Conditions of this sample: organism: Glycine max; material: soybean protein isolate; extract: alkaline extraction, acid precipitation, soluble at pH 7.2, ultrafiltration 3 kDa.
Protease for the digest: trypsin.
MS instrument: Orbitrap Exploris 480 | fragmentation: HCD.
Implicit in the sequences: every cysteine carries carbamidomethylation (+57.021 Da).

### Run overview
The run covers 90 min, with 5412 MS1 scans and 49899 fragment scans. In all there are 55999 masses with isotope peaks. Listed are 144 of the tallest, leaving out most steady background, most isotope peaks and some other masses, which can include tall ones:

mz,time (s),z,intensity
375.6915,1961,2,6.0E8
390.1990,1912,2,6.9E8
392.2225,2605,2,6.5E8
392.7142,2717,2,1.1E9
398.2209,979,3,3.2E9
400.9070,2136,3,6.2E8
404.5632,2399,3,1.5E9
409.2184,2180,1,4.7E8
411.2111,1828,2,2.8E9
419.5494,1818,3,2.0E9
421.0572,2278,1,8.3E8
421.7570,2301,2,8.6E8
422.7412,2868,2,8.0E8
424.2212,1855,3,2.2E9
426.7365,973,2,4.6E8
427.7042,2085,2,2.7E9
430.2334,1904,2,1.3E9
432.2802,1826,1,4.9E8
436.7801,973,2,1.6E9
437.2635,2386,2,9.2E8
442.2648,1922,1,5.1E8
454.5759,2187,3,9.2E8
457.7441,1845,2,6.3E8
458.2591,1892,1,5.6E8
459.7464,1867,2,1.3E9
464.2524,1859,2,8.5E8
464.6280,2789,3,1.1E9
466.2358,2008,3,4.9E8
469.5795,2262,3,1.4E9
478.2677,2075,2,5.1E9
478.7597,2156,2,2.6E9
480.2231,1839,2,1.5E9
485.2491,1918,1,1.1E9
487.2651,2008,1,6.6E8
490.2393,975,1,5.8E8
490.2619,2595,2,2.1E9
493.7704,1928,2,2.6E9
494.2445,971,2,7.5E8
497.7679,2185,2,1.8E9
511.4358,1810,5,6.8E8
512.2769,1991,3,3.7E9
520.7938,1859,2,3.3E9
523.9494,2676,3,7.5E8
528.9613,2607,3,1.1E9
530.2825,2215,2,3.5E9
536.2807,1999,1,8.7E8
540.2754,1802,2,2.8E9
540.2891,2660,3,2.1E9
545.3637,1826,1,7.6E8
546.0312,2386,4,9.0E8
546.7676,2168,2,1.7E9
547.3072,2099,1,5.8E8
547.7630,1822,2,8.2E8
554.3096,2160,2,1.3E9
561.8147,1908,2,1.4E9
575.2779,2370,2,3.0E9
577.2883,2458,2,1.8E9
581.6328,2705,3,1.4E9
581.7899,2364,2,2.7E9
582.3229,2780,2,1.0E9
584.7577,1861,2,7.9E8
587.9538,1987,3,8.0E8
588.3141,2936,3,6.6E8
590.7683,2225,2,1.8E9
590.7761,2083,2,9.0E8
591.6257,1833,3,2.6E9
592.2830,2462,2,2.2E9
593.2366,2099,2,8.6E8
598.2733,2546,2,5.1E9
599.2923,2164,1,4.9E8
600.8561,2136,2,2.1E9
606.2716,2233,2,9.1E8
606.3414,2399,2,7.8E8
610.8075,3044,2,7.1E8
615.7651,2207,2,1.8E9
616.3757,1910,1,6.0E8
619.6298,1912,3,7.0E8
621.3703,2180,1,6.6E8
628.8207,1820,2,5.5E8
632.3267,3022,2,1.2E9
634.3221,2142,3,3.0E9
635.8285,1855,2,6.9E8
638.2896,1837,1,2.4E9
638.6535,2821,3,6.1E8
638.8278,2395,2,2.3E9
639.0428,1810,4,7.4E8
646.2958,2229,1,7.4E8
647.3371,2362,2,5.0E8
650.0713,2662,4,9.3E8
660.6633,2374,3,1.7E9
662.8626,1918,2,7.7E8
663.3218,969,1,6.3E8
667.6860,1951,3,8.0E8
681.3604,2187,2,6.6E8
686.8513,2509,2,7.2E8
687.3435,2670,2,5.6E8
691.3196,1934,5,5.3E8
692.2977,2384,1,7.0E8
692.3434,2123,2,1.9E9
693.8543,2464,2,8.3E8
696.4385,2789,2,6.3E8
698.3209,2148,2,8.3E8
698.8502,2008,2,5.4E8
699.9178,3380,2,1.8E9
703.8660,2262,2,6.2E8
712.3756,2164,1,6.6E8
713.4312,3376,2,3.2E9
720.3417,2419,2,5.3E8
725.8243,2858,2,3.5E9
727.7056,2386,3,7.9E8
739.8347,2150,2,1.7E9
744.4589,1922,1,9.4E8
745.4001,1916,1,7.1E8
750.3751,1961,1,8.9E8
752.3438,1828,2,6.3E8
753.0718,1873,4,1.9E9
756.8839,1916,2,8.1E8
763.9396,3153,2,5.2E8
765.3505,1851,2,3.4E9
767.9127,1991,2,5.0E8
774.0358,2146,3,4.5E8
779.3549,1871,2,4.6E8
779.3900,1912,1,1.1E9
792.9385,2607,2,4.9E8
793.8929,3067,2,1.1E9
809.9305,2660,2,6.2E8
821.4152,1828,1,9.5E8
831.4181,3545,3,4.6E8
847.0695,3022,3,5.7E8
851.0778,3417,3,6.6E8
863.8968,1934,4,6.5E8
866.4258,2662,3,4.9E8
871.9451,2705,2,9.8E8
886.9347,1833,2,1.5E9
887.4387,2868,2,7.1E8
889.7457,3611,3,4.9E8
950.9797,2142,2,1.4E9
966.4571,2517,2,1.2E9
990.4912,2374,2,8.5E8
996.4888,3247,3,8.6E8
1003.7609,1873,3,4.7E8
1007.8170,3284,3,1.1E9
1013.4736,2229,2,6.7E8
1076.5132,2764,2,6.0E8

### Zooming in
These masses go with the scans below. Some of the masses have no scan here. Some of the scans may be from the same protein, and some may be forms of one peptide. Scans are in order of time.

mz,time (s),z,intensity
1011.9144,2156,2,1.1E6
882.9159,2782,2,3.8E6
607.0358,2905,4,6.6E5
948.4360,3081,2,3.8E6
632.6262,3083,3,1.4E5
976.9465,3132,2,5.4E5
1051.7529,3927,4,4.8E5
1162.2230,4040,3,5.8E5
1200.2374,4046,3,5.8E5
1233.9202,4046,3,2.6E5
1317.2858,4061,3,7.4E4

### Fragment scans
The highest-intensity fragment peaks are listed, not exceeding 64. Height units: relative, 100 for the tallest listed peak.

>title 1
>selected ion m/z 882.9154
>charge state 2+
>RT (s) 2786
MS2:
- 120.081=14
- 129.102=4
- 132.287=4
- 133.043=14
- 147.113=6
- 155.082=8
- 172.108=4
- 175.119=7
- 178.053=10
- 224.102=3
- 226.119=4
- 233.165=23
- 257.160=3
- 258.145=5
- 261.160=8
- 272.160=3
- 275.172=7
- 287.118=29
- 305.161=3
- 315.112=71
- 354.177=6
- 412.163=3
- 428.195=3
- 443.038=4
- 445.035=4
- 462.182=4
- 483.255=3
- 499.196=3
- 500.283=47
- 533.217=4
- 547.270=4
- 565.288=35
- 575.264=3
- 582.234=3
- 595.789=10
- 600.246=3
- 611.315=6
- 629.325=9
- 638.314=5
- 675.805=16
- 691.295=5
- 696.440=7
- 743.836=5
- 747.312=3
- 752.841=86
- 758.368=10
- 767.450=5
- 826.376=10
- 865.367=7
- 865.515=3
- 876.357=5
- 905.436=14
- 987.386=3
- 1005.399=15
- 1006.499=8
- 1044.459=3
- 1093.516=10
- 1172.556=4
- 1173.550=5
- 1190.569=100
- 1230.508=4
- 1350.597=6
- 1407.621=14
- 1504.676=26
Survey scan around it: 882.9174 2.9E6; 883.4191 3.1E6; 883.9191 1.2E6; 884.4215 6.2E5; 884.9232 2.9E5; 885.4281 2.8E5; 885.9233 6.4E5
Best match: IFPGCPSTFEEPQQK (0.99)
Source protein: Glycinin G3 (GY3, P11828)
Fragment annotation: imm. F at 120.081 | y1-H2O at 129.102 | imm. C(cam) at 133.043 | y1 at 147.113 | internal PG at 155.082 | internal PQ at 226.119 | a2 at 233.165 | y2-H2O at 257.160 | y2-NH3 at 258.145 | b2 at 261.160 | y2 at 275.172 | internal PGC at 315.112 | internal PQQ at 354.177 | internal PGCP at 412.163 | internal FPGC at 462.182 | y4-NH3 at 483.255 | internal PGCPS at 499.196 | y4 at 500.283 | a5 at 547.270 | b5 at 575.264 | y10++ at 595.789 | internal PGCPST at 600.246 | y5-H2O at 611.315 | y5 at 629.325 | y11++ at 675.805 | internal PSTFEE at 691.295 | y13-H2O++ at 743.836 | y13++ at 752.841 | y6 at 758.368 | y14++ at 826.376 | y7 at 905.436 | y9 at 1093.516 | y10-H2O at 1172.556 | y10-NH3 at 1173.550 | y10 at 1190.569 | y11 at 1350.597 | y12 at 1407.621 | y13 at 1504.676

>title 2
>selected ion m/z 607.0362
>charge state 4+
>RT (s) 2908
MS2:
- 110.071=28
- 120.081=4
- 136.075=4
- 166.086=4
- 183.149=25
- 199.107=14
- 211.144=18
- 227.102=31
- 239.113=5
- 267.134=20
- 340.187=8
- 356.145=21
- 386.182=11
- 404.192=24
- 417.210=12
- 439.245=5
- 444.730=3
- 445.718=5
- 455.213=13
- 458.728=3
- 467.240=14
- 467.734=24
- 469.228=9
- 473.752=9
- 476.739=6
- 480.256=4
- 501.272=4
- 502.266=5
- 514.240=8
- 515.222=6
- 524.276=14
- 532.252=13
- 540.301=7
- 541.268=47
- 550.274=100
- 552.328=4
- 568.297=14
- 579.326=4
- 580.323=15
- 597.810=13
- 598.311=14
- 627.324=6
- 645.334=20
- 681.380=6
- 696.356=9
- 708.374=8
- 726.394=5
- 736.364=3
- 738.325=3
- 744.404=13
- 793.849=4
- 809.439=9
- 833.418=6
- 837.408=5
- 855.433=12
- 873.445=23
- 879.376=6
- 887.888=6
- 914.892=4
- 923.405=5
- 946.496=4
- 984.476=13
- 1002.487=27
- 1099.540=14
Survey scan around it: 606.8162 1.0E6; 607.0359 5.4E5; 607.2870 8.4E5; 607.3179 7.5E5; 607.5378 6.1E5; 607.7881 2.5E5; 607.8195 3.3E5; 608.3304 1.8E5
Best match: no peptide assigned

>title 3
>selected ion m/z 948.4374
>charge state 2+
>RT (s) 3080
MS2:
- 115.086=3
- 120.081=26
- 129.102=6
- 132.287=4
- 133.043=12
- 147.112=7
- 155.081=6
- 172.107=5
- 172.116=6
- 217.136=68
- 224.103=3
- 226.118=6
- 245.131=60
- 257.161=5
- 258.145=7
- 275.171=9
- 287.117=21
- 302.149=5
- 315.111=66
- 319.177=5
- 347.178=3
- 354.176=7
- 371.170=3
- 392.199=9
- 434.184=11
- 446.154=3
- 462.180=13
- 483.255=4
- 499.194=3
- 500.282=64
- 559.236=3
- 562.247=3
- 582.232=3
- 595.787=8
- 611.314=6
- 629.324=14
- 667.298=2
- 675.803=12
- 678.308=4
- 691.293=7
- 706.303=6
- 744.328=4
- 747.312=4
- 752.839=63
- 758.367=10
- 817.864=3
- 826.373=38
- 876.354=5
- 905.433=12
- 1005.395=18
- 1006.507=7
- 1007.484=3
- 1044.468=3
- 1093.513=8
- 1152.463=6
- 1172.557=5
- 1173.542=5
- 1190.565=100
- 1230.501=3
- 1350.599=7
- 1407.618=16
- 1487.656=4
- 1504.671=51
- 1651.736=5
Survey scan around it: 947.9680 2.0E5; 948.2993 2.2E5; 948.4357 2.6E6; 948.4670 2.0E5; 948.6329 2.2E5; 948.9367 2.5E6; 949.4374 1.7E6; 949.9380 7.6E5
Relative to scan 1, the neutral mass is about 131.04 Da heavier. Shared peaks include that scan's y10, y10++, y11, y11++, y12, y13, y13++ and y14++. Shifted by that mass: scan 1's b2 to 392.199 (b3 here), b5 to 706.303 (b6 here).
Best match: MIFPGCPSTFEEPQQK (0.99)
Source protein: Glycinin G3 (GY3, P11828)
Fragment annotation: imm. F at 120.081 | y1-H2O at 129.102 | imm. C(cam) at 133.043 | y1 at 147.112 | internal PG at 155.081 | a2 at 217.136 | internal PQ at 226.118 | b2 at 245.131 | y2-H2O at 257.161 | y2-NH3 at 258.145 | y2 at 275.171 | internal FPG at 302.149 | internal PGC at 315.111 | internal PQQ at 354.176 | b3 at 392.199 | internal FPGC at 462.180 | y4-NH3 at 483.255 | internal PGCPS at 499.194 | y4 at 500.282 | internal PSTFE at 562.247 | y10++ at 595.787 | y5-H2O at 611.314 | y5 at 629.324 | y11++ at 675.803 | a6 at 678.308 | internal PSTFEE at 691.293 | b6 at 706.303 | y13-NH3++ at 744.328 | y13++ at 752.839 | y6 at 758.367 | y14-NH3++ at 817.864 | y14++ at 826.373 | y7 at 905.433 | y9 at 1093.513 | y10-H2O at 1172.557 | y10-NH3 at 1173.542 | y10 at 1190.565 | y11 at 1350.599 | y12 at 1407.618 | y13-NH3 at 1487.656 | y13 at 1504.671 | y14 at 1651.736

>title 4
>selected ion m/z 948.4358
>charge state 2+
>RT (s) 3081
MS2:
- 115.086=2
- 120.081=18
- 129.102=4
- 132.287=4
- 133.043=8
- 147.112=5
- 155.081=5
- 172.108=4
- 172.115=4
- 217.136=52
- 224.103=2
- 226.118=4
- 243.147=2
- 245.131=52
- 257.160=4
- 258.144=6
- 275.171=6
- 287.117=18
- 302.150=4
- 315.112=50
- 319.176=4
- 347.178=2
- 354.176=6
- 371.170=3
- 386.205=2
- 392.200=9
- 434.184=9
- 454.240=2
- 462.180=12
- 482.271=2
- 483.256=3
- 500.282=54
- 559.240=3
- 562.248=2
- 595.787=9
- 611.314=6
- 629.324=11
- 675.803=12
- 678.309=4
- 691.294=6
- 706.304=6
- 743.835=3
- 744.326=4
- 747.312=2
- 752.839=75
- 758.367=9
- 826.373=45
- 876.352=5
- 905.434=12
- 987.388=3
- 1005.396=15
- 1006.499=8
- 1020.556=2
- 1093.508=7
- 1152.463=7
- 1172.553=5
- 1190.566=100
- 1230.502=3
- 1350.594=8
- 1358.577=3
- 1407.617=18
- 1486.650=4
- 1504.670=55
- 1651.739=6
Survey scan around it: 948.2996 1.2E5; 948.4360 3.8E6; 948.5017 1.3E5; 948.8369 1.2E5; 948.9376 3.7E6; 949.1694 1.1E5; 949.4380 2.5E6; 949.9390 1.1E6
The same precursor as scan 3 and at about the same time. The peaks in common include that scan's y10++, y11, y11++, y12, y13, y13++, y14 and y14++.
Best match: MIFPGCPSTFEEPQQK (0.99)
Source protein: Glycinin G3 (GY3, P11828)
Fragment annotation: imm. F at 120.081 | y1-H2O at 129.102 | imm. C(cam) at 133.043 | y1 at 147.112 | internal PG at 155.081 | a2 at 217.136 | internal PQ at 226.118 | b2 at 245.131 | y2-H2O at 257.160 | y2-NH3 at 258.144 | y2 at 275.171 | internal FPG at 302.150 | internal PGC at 315.112 | internal PQQ at 354.176 | y3-NH3 at 386.205 | b3 at 392.200 | internal FPGC at 462.180 | y4-H2O at 482.271 | y4-NH3 at 483.256 | y4 at 500.282 | internal PSTFE at 562.248 | y10++ at 595.787 | y5-H2O at 611.314 | y5 at 629.324 | y11++ at 675.803 | a6 at 678.309 | internal PSTFEE at 691.294 | b6 at 706.304 | y13-H2O++ at 743.835 | y13-NH3++ at 744.326 | y13++ at 752.839 | y6 at 758.367 | y14++ at 826.373 | y7 at 905.434 | y9 at 1093.508 | y10-H2O at 1172.553 | y10 at 1190.566 | y11 at 1350.594 | y12 at 1407.617 | y13-H2O at 1486.650 | y13 at 1504.670 | y14 at 1651.739

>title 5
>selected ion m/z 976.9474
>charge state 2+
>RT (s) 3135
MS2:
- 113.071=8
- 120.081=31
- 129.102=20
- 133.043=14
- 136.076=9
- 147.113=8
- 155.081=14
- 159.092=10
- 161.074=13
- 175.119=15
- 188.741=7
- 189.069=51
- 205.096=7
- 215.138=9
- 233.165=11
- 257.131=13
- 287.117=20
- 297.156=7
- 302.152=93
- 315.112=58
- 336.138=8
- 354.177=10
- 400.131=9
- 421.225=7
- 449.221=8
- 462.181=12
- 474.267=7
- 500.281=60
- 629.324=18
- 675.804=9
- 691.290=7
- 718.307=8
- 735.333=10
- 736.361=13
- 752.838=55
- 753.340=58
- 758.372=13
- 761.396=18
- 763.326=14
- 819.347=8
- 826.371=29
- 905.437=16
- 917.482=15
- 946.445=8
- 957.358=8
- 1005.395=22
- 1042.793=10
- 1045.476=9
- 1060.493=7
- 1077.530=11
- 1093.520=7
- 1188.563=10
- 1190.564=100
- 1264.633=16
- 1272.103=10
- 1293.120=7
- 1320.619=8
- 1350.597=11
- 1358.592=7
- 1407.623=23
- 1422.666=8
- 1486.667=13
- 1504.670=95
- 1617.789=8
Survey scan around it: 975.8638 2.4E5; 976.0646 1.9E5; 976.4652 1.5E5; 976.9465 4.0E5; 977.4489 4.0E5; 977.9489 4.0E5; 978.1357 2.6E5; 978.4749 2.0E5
Relative to scan 3, this peptide measures about 57.02 Da heavier. Recurring here: that scan's y9, y10, y11, y11++, y12, y13, y13++ and y14++. Shifted by that mass: that scan's b2 to 302.152 (b3 here), b3 to 449.221 (b4 here), b6 to 763.326 (b7 here).
Best match: GMIFPGCPSTFEEPQQK (0.99)
Source protein: Glycinin G3 (GY3, P11828)
Fragment annotation: imm. F at 120.081 | y1-H2O at 129.102 | imm. C(cam) at 133.043 | y1 at 147.113 | internal PG at 155.081 | a2 at 161.074 | b2 at 189.069 | b3 at 302.152 | internal PGC at 315.112 | internal PQQ at 354.177 | a4 at 421.225 | b4 at 449.221 | internal FPGC at 462.181 | y4 at 500.281 | y5 at 629.324 | y11++ at 675.804 | internal PSTFEE at 691.290 | a7 at 735.333 | y13++ at 752.838 | y13++ isotope at 753.340 | y6 at 758.372 | b7 at 763.326 | y14++ at 826.371 | y7 at 905.437 | y9 at 1093.520 | y10 at 1190.564 | y11 at 1350.597 | y12 at 1407.623 | y13-H2O at 1486.667 | y13 at 1504.670

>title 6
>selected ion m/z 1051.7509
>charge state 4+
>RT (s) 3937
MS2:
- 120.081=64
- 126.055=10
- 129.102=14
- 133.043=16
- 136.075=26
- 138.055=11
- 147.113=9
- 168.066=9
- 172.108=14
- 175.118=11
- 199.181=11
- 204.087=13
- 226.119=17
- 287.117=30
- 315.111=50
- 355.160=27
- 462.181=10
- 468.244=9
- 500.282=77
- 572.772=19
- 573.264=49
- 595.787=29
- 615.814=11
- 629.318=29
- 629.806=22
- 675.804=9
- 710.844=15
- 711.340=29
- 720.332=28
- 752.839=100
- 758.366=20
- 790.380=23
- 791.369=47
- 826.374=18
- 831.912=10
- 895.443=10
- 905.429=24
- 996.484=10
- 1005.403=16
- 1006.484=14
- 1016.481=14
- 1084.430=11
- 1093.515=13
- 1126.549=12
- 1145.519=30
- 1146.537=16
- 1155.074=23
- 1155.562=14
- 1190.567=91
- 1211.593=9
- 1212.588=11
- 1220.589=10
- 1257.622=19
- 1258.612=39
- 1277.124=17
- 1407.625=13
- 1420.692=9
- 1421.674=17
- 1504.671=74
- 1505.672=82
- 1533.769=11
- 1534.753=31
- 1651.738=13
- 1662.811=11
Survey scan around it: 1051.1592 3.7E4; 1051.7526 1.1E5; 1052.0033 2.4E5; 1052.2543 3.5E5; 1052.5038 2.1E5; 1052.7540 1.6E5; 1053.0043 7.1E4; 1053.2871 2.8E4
Compared with scan 5, the neutral mass is about 2251.09 Da heavier. The peaks in common include scan 5's y7, y9, y10, y11++, y12, y13, y13++ and y14++.
Best match: RPSYTN(+0.98)APQEIYIQQGSGIFGMIFPGCPSTFEEPQQK (0.90)
Source protein: Glycinin G3 (GY3, P11828)
Fragment annotation: imm. F at 120.081 | y1-H2O at 129.102 | imm. C(cam) at 133.043 | imm. Y at 136.075 | y1 at 147.113 | internal PQ at 226.119 | internal PGC at 315.111 | internal PQE at 355.160 | internal FPGC at 462.181 | internal PQEI at 468.244 | y4 at 500.282 | b10++ at 573.264 | y10++ at 595.787 | y5 at 629.318 | b11++ at 629.806 | y11++ at 675.804 | b12++ at 711.340 | b6 at 720.332 | y13++ at 752.839 | y6 at 758.366 | b7 at 791.369 | y14++ at 826.374 | b14++ at 831.912 | y7 at 905.429 | b18++ at 996.484 | y8 at 1006.484 | b9 at 1016.481 | y9 at 1093.515 | b20++ at 1126.549 | b10 at 1145.519 | b21-NH3++ at 1146.537 | b21++ at 1155.074 | y10 at 1190.567 | b22++ at 1220.589 | b11 at 1258.612 | b23++ at 1277.124 | y12 at 1407.625 | b12 at 1421.674 | y13 at 1504.671 | y13 isotope at 1505.672 | b13 at 1534.753 | y14 at 1651.738 | b14 at 1662.811

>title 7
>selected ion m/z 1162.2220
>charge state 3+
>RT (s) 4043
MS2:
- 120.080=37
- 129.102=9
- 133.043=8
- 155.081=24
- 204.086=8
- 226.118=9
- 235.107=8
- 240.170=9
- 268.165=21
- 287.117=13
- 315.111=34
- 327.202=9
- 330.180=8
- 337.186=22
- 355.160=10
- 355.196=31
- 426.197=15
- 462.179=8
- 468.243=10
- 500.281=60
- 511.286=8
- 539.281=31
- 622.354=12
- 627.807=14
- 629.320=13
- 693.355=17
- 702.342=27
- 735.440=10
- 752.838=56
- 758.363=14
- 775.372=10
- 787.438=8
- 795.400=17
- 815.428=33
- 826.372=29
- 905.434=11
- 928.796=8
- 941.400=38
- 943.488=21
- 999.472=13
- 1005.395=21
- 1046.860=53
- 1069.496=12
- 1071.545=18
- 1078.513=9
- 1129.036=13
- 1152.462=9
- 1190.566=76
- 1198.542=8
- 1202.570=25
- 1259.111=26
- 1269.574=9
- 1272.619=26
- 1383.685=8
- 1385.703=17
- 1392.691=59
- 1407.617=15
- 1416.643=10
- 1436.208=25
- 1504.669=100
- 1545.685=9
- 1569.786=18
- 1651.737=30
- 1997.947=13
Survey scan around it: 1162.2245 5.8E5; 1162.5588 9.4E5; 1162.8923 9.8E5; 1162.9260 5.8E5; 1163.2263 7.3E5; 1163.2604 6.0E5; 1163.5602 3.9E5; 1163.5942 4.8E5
Compared with scan 5, the neutral mass is about 1531.76 Da heavier. Shared peaks include that scan's y5, y6, y7, y10, y12, y13, y13++ and y14++.
Best match: APQEIYIQQGSGIFGMIFPGCPSTFEEPQQK (0.99)
Source protein: Glycinin G3 (GY3, P11828)
Fragment annotation: imm. F at 120.080 | y1-H2O at 129.102 | imm. C(cam) at 133.043 | internal PG at 155.081 | internal PQ at 226.118 | internal PGC at 315.111 | internal PQE at 355.160 | b4 at 426.197 | internal FPGC at 462.179 | internal PQEI at 468.243 | y4 at 500.281 | a5 at 511.286 | b5 at 539.281 | y5 at 629.320 | b6 at 702.342 | y13++ at 752.838 | y6 at 758.363 | a7 at 787.438 | b7 at 815.428 | y14++ at 826.372 | y7 at 905.434 | b8 at 943.488 | b9 at 1071.545 | y10 at 1190.566 | y22-H2O++ at 1198.542 | b12 at 1272.619 | b13 at 1385.703 | y12 at 1407.617 | y13 at 1504.669 | y14 at 1651.737

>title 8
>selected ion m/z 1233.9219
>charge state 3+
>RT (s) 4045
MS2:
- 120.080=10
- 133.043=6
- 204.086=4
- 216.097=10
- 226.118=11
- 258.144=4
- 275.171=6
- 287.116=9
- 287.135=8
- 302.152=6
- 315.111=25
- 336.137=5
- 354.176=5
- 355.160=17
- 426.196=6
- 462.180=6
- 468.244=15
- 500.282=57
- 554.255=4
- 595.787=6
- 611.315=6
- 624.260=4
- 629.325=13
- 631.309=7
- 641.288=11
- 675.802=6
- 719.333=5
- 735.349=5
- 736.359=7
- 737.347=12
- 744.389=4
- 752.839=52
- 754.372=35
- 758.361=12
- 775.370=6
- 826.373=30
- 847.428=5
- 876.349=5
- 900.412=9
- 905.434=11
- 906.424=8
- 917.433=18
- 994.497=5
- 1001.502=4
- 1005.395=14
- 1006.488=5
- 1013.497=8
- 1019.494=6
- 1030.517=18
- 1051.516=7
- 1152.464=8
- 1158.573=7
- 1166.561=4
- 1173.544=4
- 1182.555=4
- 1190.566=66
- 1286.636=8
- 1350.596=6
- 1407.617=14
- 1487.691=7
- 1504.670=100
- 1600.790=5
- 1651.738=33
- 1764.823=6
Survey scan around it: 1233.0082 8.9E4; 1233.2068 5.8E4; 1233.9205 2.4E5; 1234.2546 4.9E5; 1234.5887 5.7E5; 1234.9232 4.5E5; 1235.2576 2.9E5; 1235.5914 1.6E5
Against scan 7, this peptide measures about 215.10 Da heavier. Shared peaks include that scan's y6, y7, y10, y12, y13, y13++, y14 and y14++. Moved by the same mass: that scan's b4 to 641.288 (b6 here), b5 to 754.372 (b7 here), b6 to 917.433 (b8 here), b7 to 1030.517 (b9 here), b8 to 1158.573 (b10 here).
Best match: TNAPQEIYIQQGSGIFGMIFPGCPSTFEEPQQK (0.99)
Source protein: Glycinin G3 (GY3, P11828)
Fragment annotation: imm. F at 120.080 | imm. C(cam) at 133.043 | b2 at 216.097 | internal PQ at 226.118 | y2-NH3 at 258.144 | y2 at 275.171 | b3 at 287.135 | internal GMI at 302.152 | internal PGC at 315.111 | internal FGM at 336.137 | internal PQQ at 354.176 | internal PQE at 355.160 | internal APQE at 426.196 | internal FPGC at 462.180 | internal PQEI at 468.244 | y4 at 500.282 | y10++ at 595.787 | y5-H2O at 611.315 | b6-NH3 at 624.260 | y5 at 629.325 | internal PQEIY at 631.309 | b6 at 641.288 | y11++ at 675.802 | b7-H2O at 736.359 | b7-NH3 at 737.347 | internal PQEIYI at 744.389 | y13++ at 752.839 | b7 at 754.372 | y6 at 758.361 | y14++ at 826.373 | b8-NH3 at 900.412 | y7 at 905.434 | b8 at 917.433 | y8 at 1006.488 | b9-NH3 at 1013.497 | b9 at 1030.517 | b10 at 1158.573 | y10-NH3 at 1173.544 | y10 at 1190.566 | b11 at 1286.636 | y11 at 1350.596 | y12 at 1407.617 | y13 at 1504.670 | b15 at 1600.790 | y14 at 1651.738 | y15 at 1764.823

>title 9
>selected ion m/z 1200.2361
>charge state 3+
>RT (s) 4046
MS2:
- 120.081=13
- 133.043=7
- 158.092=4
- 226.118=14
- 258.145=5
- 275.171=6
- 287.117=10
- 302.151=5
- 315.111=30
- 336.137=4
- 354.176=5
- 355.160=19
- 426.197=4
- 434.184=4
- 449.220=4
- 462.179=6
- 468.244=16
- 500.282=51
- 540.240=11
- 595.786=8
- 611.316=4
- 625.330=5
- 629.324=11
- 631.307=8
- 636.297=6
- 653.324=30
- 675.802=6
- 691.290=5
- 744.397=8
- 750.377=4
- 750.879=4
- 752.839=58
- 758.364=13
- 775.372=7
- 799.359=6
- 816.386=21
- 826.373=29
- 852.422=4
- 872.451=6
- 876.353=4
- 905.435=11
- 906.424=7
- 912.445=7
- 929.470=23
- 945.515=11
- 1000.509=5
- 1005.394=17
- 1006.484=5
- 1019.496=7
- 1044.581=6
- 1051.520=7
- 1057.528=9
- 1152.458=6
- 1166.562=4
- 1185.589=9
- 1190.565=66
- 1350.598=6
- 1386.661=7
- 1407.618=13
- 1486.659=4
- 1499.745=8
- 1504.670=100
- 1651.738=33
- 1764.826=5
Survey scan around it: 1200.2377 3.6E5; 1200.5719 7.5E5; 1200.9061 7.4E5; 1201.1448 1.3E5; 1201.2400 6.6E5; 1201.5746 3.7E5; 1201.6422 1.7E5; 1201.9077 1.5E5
Against scan 8, the neutral mass is about 101.06 Da lighter. The two peak together, so the shorter may have broken off the longer in the ion source. The peaks in common include scan 8's y11, y11++, y12, y13, y13++, y14, y14++ and y15. Shifted by that mass: that scan's b6 to 540.240 (b5 here), b7 to 653.324 (b6 here), b8 to 816.386 (b7 here), b9 to 929.470 (b8 here), b10 to 1057.528 (b9 here).
Best match: NAPQEIYIQQGSGIFGMIFPGCPSTFEEPQQK (0.99)
Source protein: Glycinin G3 (GY3, P11828)
Fragment annotation: imm. F at 120.081 | imm. C(cam) at 133.043 | a2 at 158.092 | internal PQ at 226.118 | y2-NH3 at 258.145 | y2 at 275.171 | internal GMI at 302.151 | internal PGC at 315.111 | internal FGM at 336.137 | internal PQQ at 354.176 | internal PQE at 355.160 | internal APQE at 426.197 | internal IFGM at 449.220 | internal FPGC at 462.179 | internal PQEI at 468.244 | y4 at 500.282 | b5 at 540.240 | y10++ at 595.786 | y5-H2O at 611.316 | a6 at 625.330 | y5 at 629.324 | internal PQEIY at 631.307 | b6-NH3 at 636.297 | b6 at 653.324 | y11++ at 675.802 | internal PSTFEE at 691.290 | y13++ at 752.839 | y6 at 758.364 | b7-NH3 at 799.359 | b7 at 816.386 | y14++ at 826.373 | y7 at 905.435 | b8-NH3 at 912.445 | b8 at 929.470 | y8 at 1006.484 | b9 at 1057.528 | b10 at 1185.589 | y10 at 1190.565 | y11 at 1350.598 | b13 at 1386.661 | y12 at 1407.618 | y13-H2O at 1486.659 | b14 at 1499.745 | y13 at 1504.670 | y14 at 1651.738 | y15 at 1764.826

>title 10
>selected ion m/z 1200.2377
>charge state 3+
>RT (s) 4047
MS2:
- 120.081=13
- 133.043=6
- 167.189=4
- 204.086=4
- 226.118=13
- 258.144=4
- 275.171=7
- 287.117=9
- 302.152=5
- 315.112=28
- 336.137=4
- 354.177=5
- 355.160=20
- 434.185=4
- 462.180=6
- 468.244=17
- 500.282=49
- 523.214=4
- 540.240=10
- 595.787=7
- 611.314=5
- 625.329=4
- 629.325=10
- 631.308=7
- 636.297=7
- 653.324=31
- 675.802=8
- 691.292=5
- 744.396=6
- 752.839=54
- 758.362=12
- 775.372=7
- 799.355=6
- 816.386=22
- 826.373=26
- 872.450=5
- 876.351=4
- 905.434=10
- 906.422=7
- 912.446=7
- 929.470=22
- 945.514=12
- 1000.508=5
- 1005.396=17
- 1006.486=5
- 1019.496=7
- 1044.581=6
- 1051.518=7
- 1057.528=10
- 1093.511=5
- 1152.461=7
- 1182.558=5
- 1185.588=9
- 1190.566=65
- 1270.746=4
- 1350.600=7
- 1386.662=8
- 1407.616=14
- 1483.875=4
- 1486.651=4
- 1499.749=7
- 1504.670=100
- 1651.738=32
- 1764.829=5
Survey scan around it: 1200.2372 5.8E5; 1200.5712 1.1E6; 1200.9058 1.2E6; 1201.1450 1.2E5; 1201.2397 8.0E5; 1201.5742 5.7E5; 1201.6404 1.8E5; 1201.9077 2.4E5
Same precursor as scan 9 and at about the same time. Recurring here: that scan's y11, y11++, y12, y13, y13++, y14, y14++ and y15.
Best match: NAPQEIYIQQGSGIFGMIFPGCPSTFEEPQQK (0.99)
Source protein: Glycinin G3 (GY3, P11828)
Fragment annotation: imm. F at 120.081 | imm. C(cam) at 133.043 | internal PQ at 226.118 | y2-NH3 at 258.144 | y2 at 275.171 | internal GMI at 302.152 | internal PGC at 315.112 | internal FGM at 336.137 | internal PQQ at 354.177 | internal PQE at 355.160 | internal FPGC at 462.180 | internal PQEI at 468.244 | y4 at 500.282 | b5-NH3 at 523.214 | b5 at 540.240 | y10++ at 595.787 | y5-H2O at 611.314 | a6 at 625.329 | y5 at 629.325 | internal PQEIY at 631.308 | b6-NH3 at 636.297 | b6 at 653.324 | y11++ at 675.802 | internal PSTFEE at 691.292 | internal PQEIYI at 744.396 | y13++ at 752.839 | y6 at 758.362 | b7-NH3 at 799.355 | b7 at 816.386 | y14++ at 826.373 | y7 at 905.434 | b8-NH3 at 912.446 | b8 at 929.470 | y8 at 1006.486 | b9 at 1057.528 | y9 at 1093.511 | b10 at 1185.588 | y10 at 1190.566 | y11 at 1350.600 | b13 at 1386.662 | y12 at 1407.616 | y13-H2O at 1486.651 | b14 at 1499.749 | y13 at 1504.670 | y14 at 1651.738 | y15 at 1764.829

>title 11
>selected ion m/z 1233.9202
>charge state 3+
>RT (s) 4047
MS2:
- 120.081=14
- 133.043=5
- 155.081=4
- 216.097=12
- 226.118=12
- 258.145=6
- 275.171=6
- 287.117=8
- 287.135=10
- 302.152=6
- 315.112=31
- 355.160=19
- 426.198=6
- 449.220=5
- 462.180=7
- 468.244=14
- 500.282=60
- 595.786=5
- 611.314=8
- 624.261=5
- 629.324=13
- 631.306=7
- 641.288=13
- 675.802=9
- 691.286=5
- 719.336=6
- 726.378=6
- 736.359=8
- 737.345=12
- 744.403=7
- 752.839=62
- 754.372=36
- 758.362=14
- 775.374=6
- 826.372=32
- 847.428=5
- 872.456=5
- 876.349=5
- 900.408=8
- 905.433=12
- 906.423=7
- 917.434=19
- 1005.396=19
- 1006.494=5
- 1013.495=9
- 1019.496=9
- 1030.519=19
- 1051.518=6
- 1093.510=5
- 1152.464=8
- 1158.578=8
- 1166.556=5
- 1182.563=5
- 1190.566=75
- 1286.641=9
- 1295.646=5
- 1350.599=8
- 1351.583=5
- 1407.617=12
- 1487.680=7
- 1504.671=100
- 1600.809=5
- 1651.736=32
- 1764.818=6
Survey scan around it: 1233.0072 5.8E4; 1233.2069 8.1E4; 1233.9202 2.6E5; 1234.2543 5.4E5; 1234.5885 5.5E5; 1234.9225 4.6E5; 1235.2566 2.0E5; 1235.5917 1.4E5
The same precursor as scan 8 and at about the same time. Recurring here: scan 8's y11, y11++, y12, y13, y13++, y14, y14++ and y15.
Best match: TNAPQEIYIQQGSGIFGMIFPGCPSTFEEPQQK (0.99)
Source protein: Glycinin G3 (GY3, P11828)
Fragment annotation: imm. F at 120.081 | imm. C(cam) at 133.043 | internal PG at 155.081 | b2 at 216.097 | internal PQ at 226.118 | y2-NH3 at 258.145 | y2 at 275.171 | b3 at 287.135 | internal GMI at 302.152 | internal PGC at 315.112 | internal PQE at 355.160 | internal APQE at 426.198 | internal IFGM at 449.220 | internal FPGC at 462.180 | internal PQEI at 468.244 | y4 at 500.282 | y10++ at 595.786 | y5-H2O at 611.314 | b6-NH3 at 624.261 | y5 at 629.324 | internal PQEIY at 631.306 | b6 at 641.288 | y11++ at 675.802 | a7 at 726.378 | b7-H2O at 736.359 | b7-NH3 at 737.345 | y13++ at 752.839 | b7 at 754.372 | y6 at 758.362 | y14++ at 826.372 | b8-NH3 at 900.408 | y7 at 905.433 | b8 at 917.434 | b9-NH3 at 1013.495 | b9 at 1030.519 | y9 at 1093.510 | b10 at 1158.578 | y10 at 1190.566 | b11 at 1286.641 | y11 at 1350.599 | y12 at 1407.617 | y13 at 1504.671 | y14 at 1651.736 | y15 at 1764.818

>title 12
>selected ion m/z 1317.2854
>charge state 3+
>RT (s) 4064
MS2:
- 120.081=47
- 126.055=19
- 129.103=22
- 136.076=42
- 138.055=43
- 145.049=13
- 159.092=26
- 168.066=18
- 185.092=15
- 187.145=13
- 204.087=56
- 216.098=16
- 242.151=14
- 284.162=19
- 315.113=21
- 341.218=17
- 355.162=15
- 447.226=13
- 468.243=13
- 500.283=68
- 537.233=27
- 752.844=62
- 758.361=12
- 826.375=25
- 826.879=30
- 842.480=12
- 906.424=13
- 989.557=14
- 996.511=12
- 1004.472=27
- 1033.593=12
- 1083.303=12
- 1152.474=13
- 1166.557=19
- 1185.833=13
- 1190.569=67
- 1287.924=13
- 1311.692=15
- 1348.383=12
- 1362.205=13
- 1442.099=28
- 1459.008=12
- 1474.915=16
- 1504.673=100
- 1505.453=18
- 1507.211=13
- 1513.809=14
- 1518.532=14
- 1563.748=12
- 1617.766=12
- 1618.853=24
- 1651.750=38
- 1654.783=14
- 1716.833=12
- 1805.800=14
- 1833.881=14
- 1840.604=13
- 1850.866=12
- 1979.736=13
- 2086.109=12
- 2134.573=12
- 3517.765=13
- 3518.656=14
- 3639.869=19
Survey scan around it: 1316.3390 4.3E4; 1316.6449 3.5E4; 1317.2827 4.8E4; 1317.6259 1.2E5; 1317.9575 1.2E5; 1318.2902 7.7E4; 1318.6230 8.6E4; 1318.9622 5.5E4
Relative to scan 8, the neutral mass is about 250.09 Da heavier. Recurring here: that scan's y4, y6, y10, y13, y13++, y14 and y14++. Shifted by that mass: scan 8's b3 to 537.233 (b5 here), b7 to 1004.472 (b9 here), b15 to 1850.866 (b17 here).
Best match: SYTNAPQEIYIQQGSGIFGMIFPGCPSTFEEPQQK (0.60); else other (0.40)
Source protein: Glycinin G3 (GY3, P11828), if the peptide is right
Fragment annotation: imm. F at 120.081 | y1-H2O at 129.103 | imm. Y at 136.076 | internal PGC at 315.113 | internal PQE at 355.162 | internal PQEI at 468.243 | y4 at 500.283 | b5 at 537.233 | y13++ at 752.844 | y6 at 758.361 | y14++ at 826.375 | y14++ isotope at 826.879 | b9 at 1004.472 | y10 at 1190.569 | y13 at 1504.673 | y14 at 1651.750 | b17-NH3 at 1833.881 | b17 at 1850.866

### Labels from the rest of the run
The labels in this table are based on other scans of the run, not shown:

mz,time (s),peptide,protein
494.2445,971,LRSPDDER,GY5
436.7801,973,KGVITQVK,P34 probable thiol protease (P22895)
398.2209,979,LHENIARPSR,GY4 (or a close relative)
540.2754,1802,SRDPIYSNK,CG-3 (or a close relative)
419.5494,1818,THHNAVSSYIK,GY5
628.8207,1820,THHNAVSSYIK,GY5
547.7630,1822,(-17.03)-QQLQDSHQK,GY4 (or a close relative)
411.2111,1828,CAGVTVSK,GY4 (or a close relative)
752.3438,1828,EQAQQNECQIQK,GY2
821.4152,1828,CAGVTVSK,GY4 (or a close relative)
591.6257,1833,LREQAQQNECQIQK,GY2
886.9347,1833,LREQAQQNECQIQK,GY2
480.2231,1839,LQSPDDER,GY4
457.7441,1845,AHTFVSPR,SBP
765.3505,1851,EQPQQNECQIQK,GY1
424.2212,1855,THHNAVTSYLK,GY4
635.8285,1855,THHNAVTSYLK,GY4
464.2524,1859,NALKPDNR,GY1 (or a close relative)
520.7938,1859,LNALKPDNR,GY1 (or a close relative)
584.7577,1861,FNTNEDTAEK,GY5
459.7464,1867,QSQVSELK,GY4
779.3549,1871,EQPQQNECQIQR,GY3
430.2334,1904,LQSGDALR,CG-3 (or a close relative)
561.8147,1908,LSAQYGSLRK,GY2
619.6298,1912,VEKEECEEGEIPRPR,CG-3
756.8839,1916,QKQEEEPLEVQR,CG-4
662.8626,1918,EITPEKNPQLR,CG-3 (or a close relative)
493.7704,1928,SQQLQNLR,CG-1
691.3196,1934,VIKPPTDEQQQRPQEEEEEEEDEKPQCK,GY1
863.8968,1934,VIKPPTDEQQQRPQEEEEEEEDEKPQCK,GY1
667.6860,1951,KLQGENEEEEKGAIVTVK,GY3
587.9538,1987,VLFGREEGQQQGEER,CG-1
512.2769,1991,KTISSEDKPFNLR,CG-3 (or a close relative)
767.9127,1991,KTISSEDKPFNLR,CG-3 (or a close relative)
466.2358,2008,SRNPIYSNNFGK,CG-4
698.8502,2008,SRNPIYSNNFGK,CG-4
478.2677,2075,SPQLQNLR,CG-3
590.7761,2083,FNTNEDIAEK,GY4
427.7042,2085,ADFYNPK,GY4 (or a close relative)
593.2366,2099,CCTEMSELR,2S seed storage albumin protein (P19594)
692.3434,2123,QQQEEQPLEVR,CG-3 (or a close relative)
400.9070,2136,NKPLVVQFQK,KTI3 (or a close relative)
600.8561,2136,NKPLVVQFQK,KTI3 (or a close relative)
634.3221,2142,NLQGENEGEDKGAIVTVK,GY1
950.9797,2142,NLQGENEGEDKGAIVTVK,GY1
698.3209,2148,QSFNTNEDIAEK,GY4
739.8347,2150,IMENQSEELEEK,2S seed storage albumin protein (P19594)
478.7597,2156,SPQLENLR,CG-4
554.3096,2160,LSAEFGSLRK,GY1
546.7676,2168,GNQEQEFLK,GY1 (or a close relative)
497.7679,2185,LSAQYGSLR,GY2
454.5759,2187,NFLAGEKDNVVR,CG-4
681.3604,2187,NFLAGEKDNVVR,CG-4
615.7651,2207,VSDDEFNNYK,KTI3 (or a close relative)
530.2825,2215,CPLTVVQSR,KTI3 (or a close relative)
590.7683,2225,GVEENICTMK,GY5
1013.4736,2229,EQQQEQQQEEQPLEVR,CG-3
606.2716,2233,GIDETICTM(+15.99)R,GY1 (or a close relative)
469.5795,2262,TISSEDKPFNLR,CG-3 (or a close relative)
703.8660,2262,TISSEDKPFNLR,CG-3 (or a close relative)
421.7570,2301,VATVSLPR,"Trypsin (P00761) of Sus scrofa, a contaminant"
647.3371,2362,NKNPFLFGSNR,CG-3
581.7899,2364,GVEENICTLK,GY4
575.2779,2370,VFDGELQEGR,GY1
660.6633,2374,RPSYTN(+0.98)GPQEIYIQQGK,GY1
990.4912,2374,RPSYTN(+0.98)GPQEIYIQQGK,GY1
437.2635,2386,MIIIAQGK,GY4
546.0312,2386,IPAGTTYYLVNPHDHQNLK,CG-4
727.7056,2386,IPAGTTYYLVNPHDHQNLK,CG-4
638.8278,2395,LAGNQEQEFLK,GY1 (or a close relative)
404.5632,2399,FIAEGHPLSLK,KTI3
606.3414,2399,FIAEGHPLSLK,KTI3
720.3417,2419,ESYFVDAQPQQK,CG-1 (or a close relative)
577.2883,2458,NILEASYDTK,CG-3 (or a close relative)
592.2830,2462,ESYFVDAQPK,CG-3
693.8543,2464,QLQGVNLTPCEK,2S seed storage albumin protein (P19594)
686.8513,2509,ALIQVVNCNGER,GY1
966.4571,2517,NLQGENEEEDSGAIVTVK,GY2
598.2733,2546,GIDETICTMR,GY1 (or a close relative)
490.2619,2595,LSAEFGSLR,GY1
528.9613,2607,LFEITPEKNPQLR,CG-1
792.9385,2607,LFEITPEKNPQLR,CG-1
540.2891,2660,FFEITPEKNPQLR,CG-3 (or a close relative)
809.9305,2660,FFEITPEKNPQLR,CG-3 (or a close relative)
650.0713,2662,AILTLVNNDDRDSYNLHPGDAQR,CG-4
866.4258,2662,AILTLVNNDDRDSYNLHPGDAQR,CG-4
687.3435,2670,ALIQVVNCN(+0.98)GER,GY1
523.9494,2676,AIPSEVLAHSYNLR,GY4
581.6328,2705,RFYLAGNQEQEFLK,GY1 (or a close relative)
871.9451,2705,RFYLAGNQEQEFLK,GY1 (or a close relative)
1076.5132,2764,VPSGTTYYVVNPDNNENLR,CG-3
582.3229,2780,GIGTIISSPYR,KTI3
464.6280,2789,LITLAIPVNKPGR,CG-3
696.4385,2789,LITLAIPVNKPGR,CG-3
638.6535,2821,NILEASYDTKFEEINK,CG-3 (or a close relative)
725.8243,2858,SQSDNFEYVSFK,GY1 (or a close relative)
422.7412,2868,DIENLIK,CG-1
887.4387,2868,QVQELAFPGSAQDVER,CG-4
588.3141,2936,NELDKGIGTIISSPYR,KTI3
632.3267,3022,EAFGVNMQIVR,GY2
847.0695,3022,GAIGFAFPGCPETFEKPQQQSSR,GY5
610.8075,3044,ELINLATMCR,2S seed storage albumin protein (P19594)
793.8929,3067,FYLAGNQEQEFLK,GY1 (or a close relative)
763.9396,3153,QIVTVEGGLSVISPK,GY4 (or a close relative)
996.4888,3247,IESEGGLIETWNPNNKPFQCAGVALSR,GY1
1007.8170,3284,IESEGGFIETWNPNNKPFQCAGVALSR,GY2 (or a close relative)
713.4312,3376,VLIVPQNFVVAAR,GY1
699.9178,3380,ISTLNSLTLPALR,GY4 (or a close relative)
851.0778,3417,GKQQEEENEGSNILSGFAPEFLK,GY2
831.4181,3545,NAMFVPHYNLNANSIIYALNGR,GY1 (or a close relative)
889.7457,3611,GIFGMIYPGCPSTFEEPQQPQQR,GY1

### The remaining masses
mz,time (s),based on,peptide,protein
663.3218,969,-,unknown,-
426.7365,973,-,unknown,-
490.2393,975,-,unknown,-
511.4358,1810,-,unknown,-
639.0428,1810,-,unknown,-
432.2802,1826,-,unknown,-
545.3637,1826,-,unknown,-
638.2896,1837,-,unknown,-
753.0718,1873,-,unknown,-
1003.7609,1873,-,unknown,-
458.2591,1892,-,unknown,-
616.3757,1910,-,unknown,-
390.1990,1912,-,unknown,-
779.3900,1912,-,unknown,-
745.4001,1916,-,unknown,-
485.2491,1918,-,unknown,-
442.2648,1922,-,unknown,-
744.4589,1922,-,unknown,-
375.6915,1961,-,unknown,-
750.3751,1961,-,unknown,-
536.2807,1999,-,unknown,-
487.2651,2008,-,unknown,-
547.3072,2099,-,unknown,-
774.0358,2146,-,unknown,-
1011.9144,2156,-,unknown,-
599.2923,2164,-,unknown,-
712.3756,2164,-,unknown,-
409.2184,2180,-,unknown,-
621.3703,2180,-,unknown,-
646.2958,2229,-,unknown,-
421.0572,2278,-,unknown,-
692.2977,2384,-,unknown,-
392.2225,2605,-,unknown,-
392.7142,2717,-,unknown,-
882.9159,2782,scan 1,IFPGCPSTFEEPQQK,GY3
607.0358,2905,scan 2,unknown,-
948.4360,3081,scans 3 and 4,MIFPGCPSTFEEPQQK,GY3
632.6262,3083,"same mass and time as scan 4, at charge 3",MIFPGCPSTFEEPQQK,GY3
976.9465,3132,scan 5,GMIFPGCPSTFEEPQQK,GY3
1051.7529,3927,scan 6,RPSYTN(+0.98)APQEIYIQQGSGIFGMIFPGCPSTFEEPQQK,GY3
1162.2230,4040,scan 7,APQEIYIQQGSGIFGMIFPGCPSTFEEPQQK,GY3
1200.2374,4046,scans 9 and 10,NAPQEIYIQQGSGIFGMIFPGCPSTFEEPQQK,GY3
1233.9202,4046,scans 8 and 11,TNAPQEIYIQQGSGIFGMIFPGCPSTFEEPQQK,GY3
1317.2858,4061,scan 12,SYTNAPQEIYIQQGSGIFGMIFPGCPSTFEEPQQK (uncertain),"GY3, if the peptide is right"

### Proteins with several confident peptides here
- Scans 1, 3, 4, 5, 6, 7, 8, 9, 10 and 11: 7 peptides of Glycinin G3 (GY3, P11828). These scans cover residues 81-117 of its 481 residues. Scan 12 may belong here too.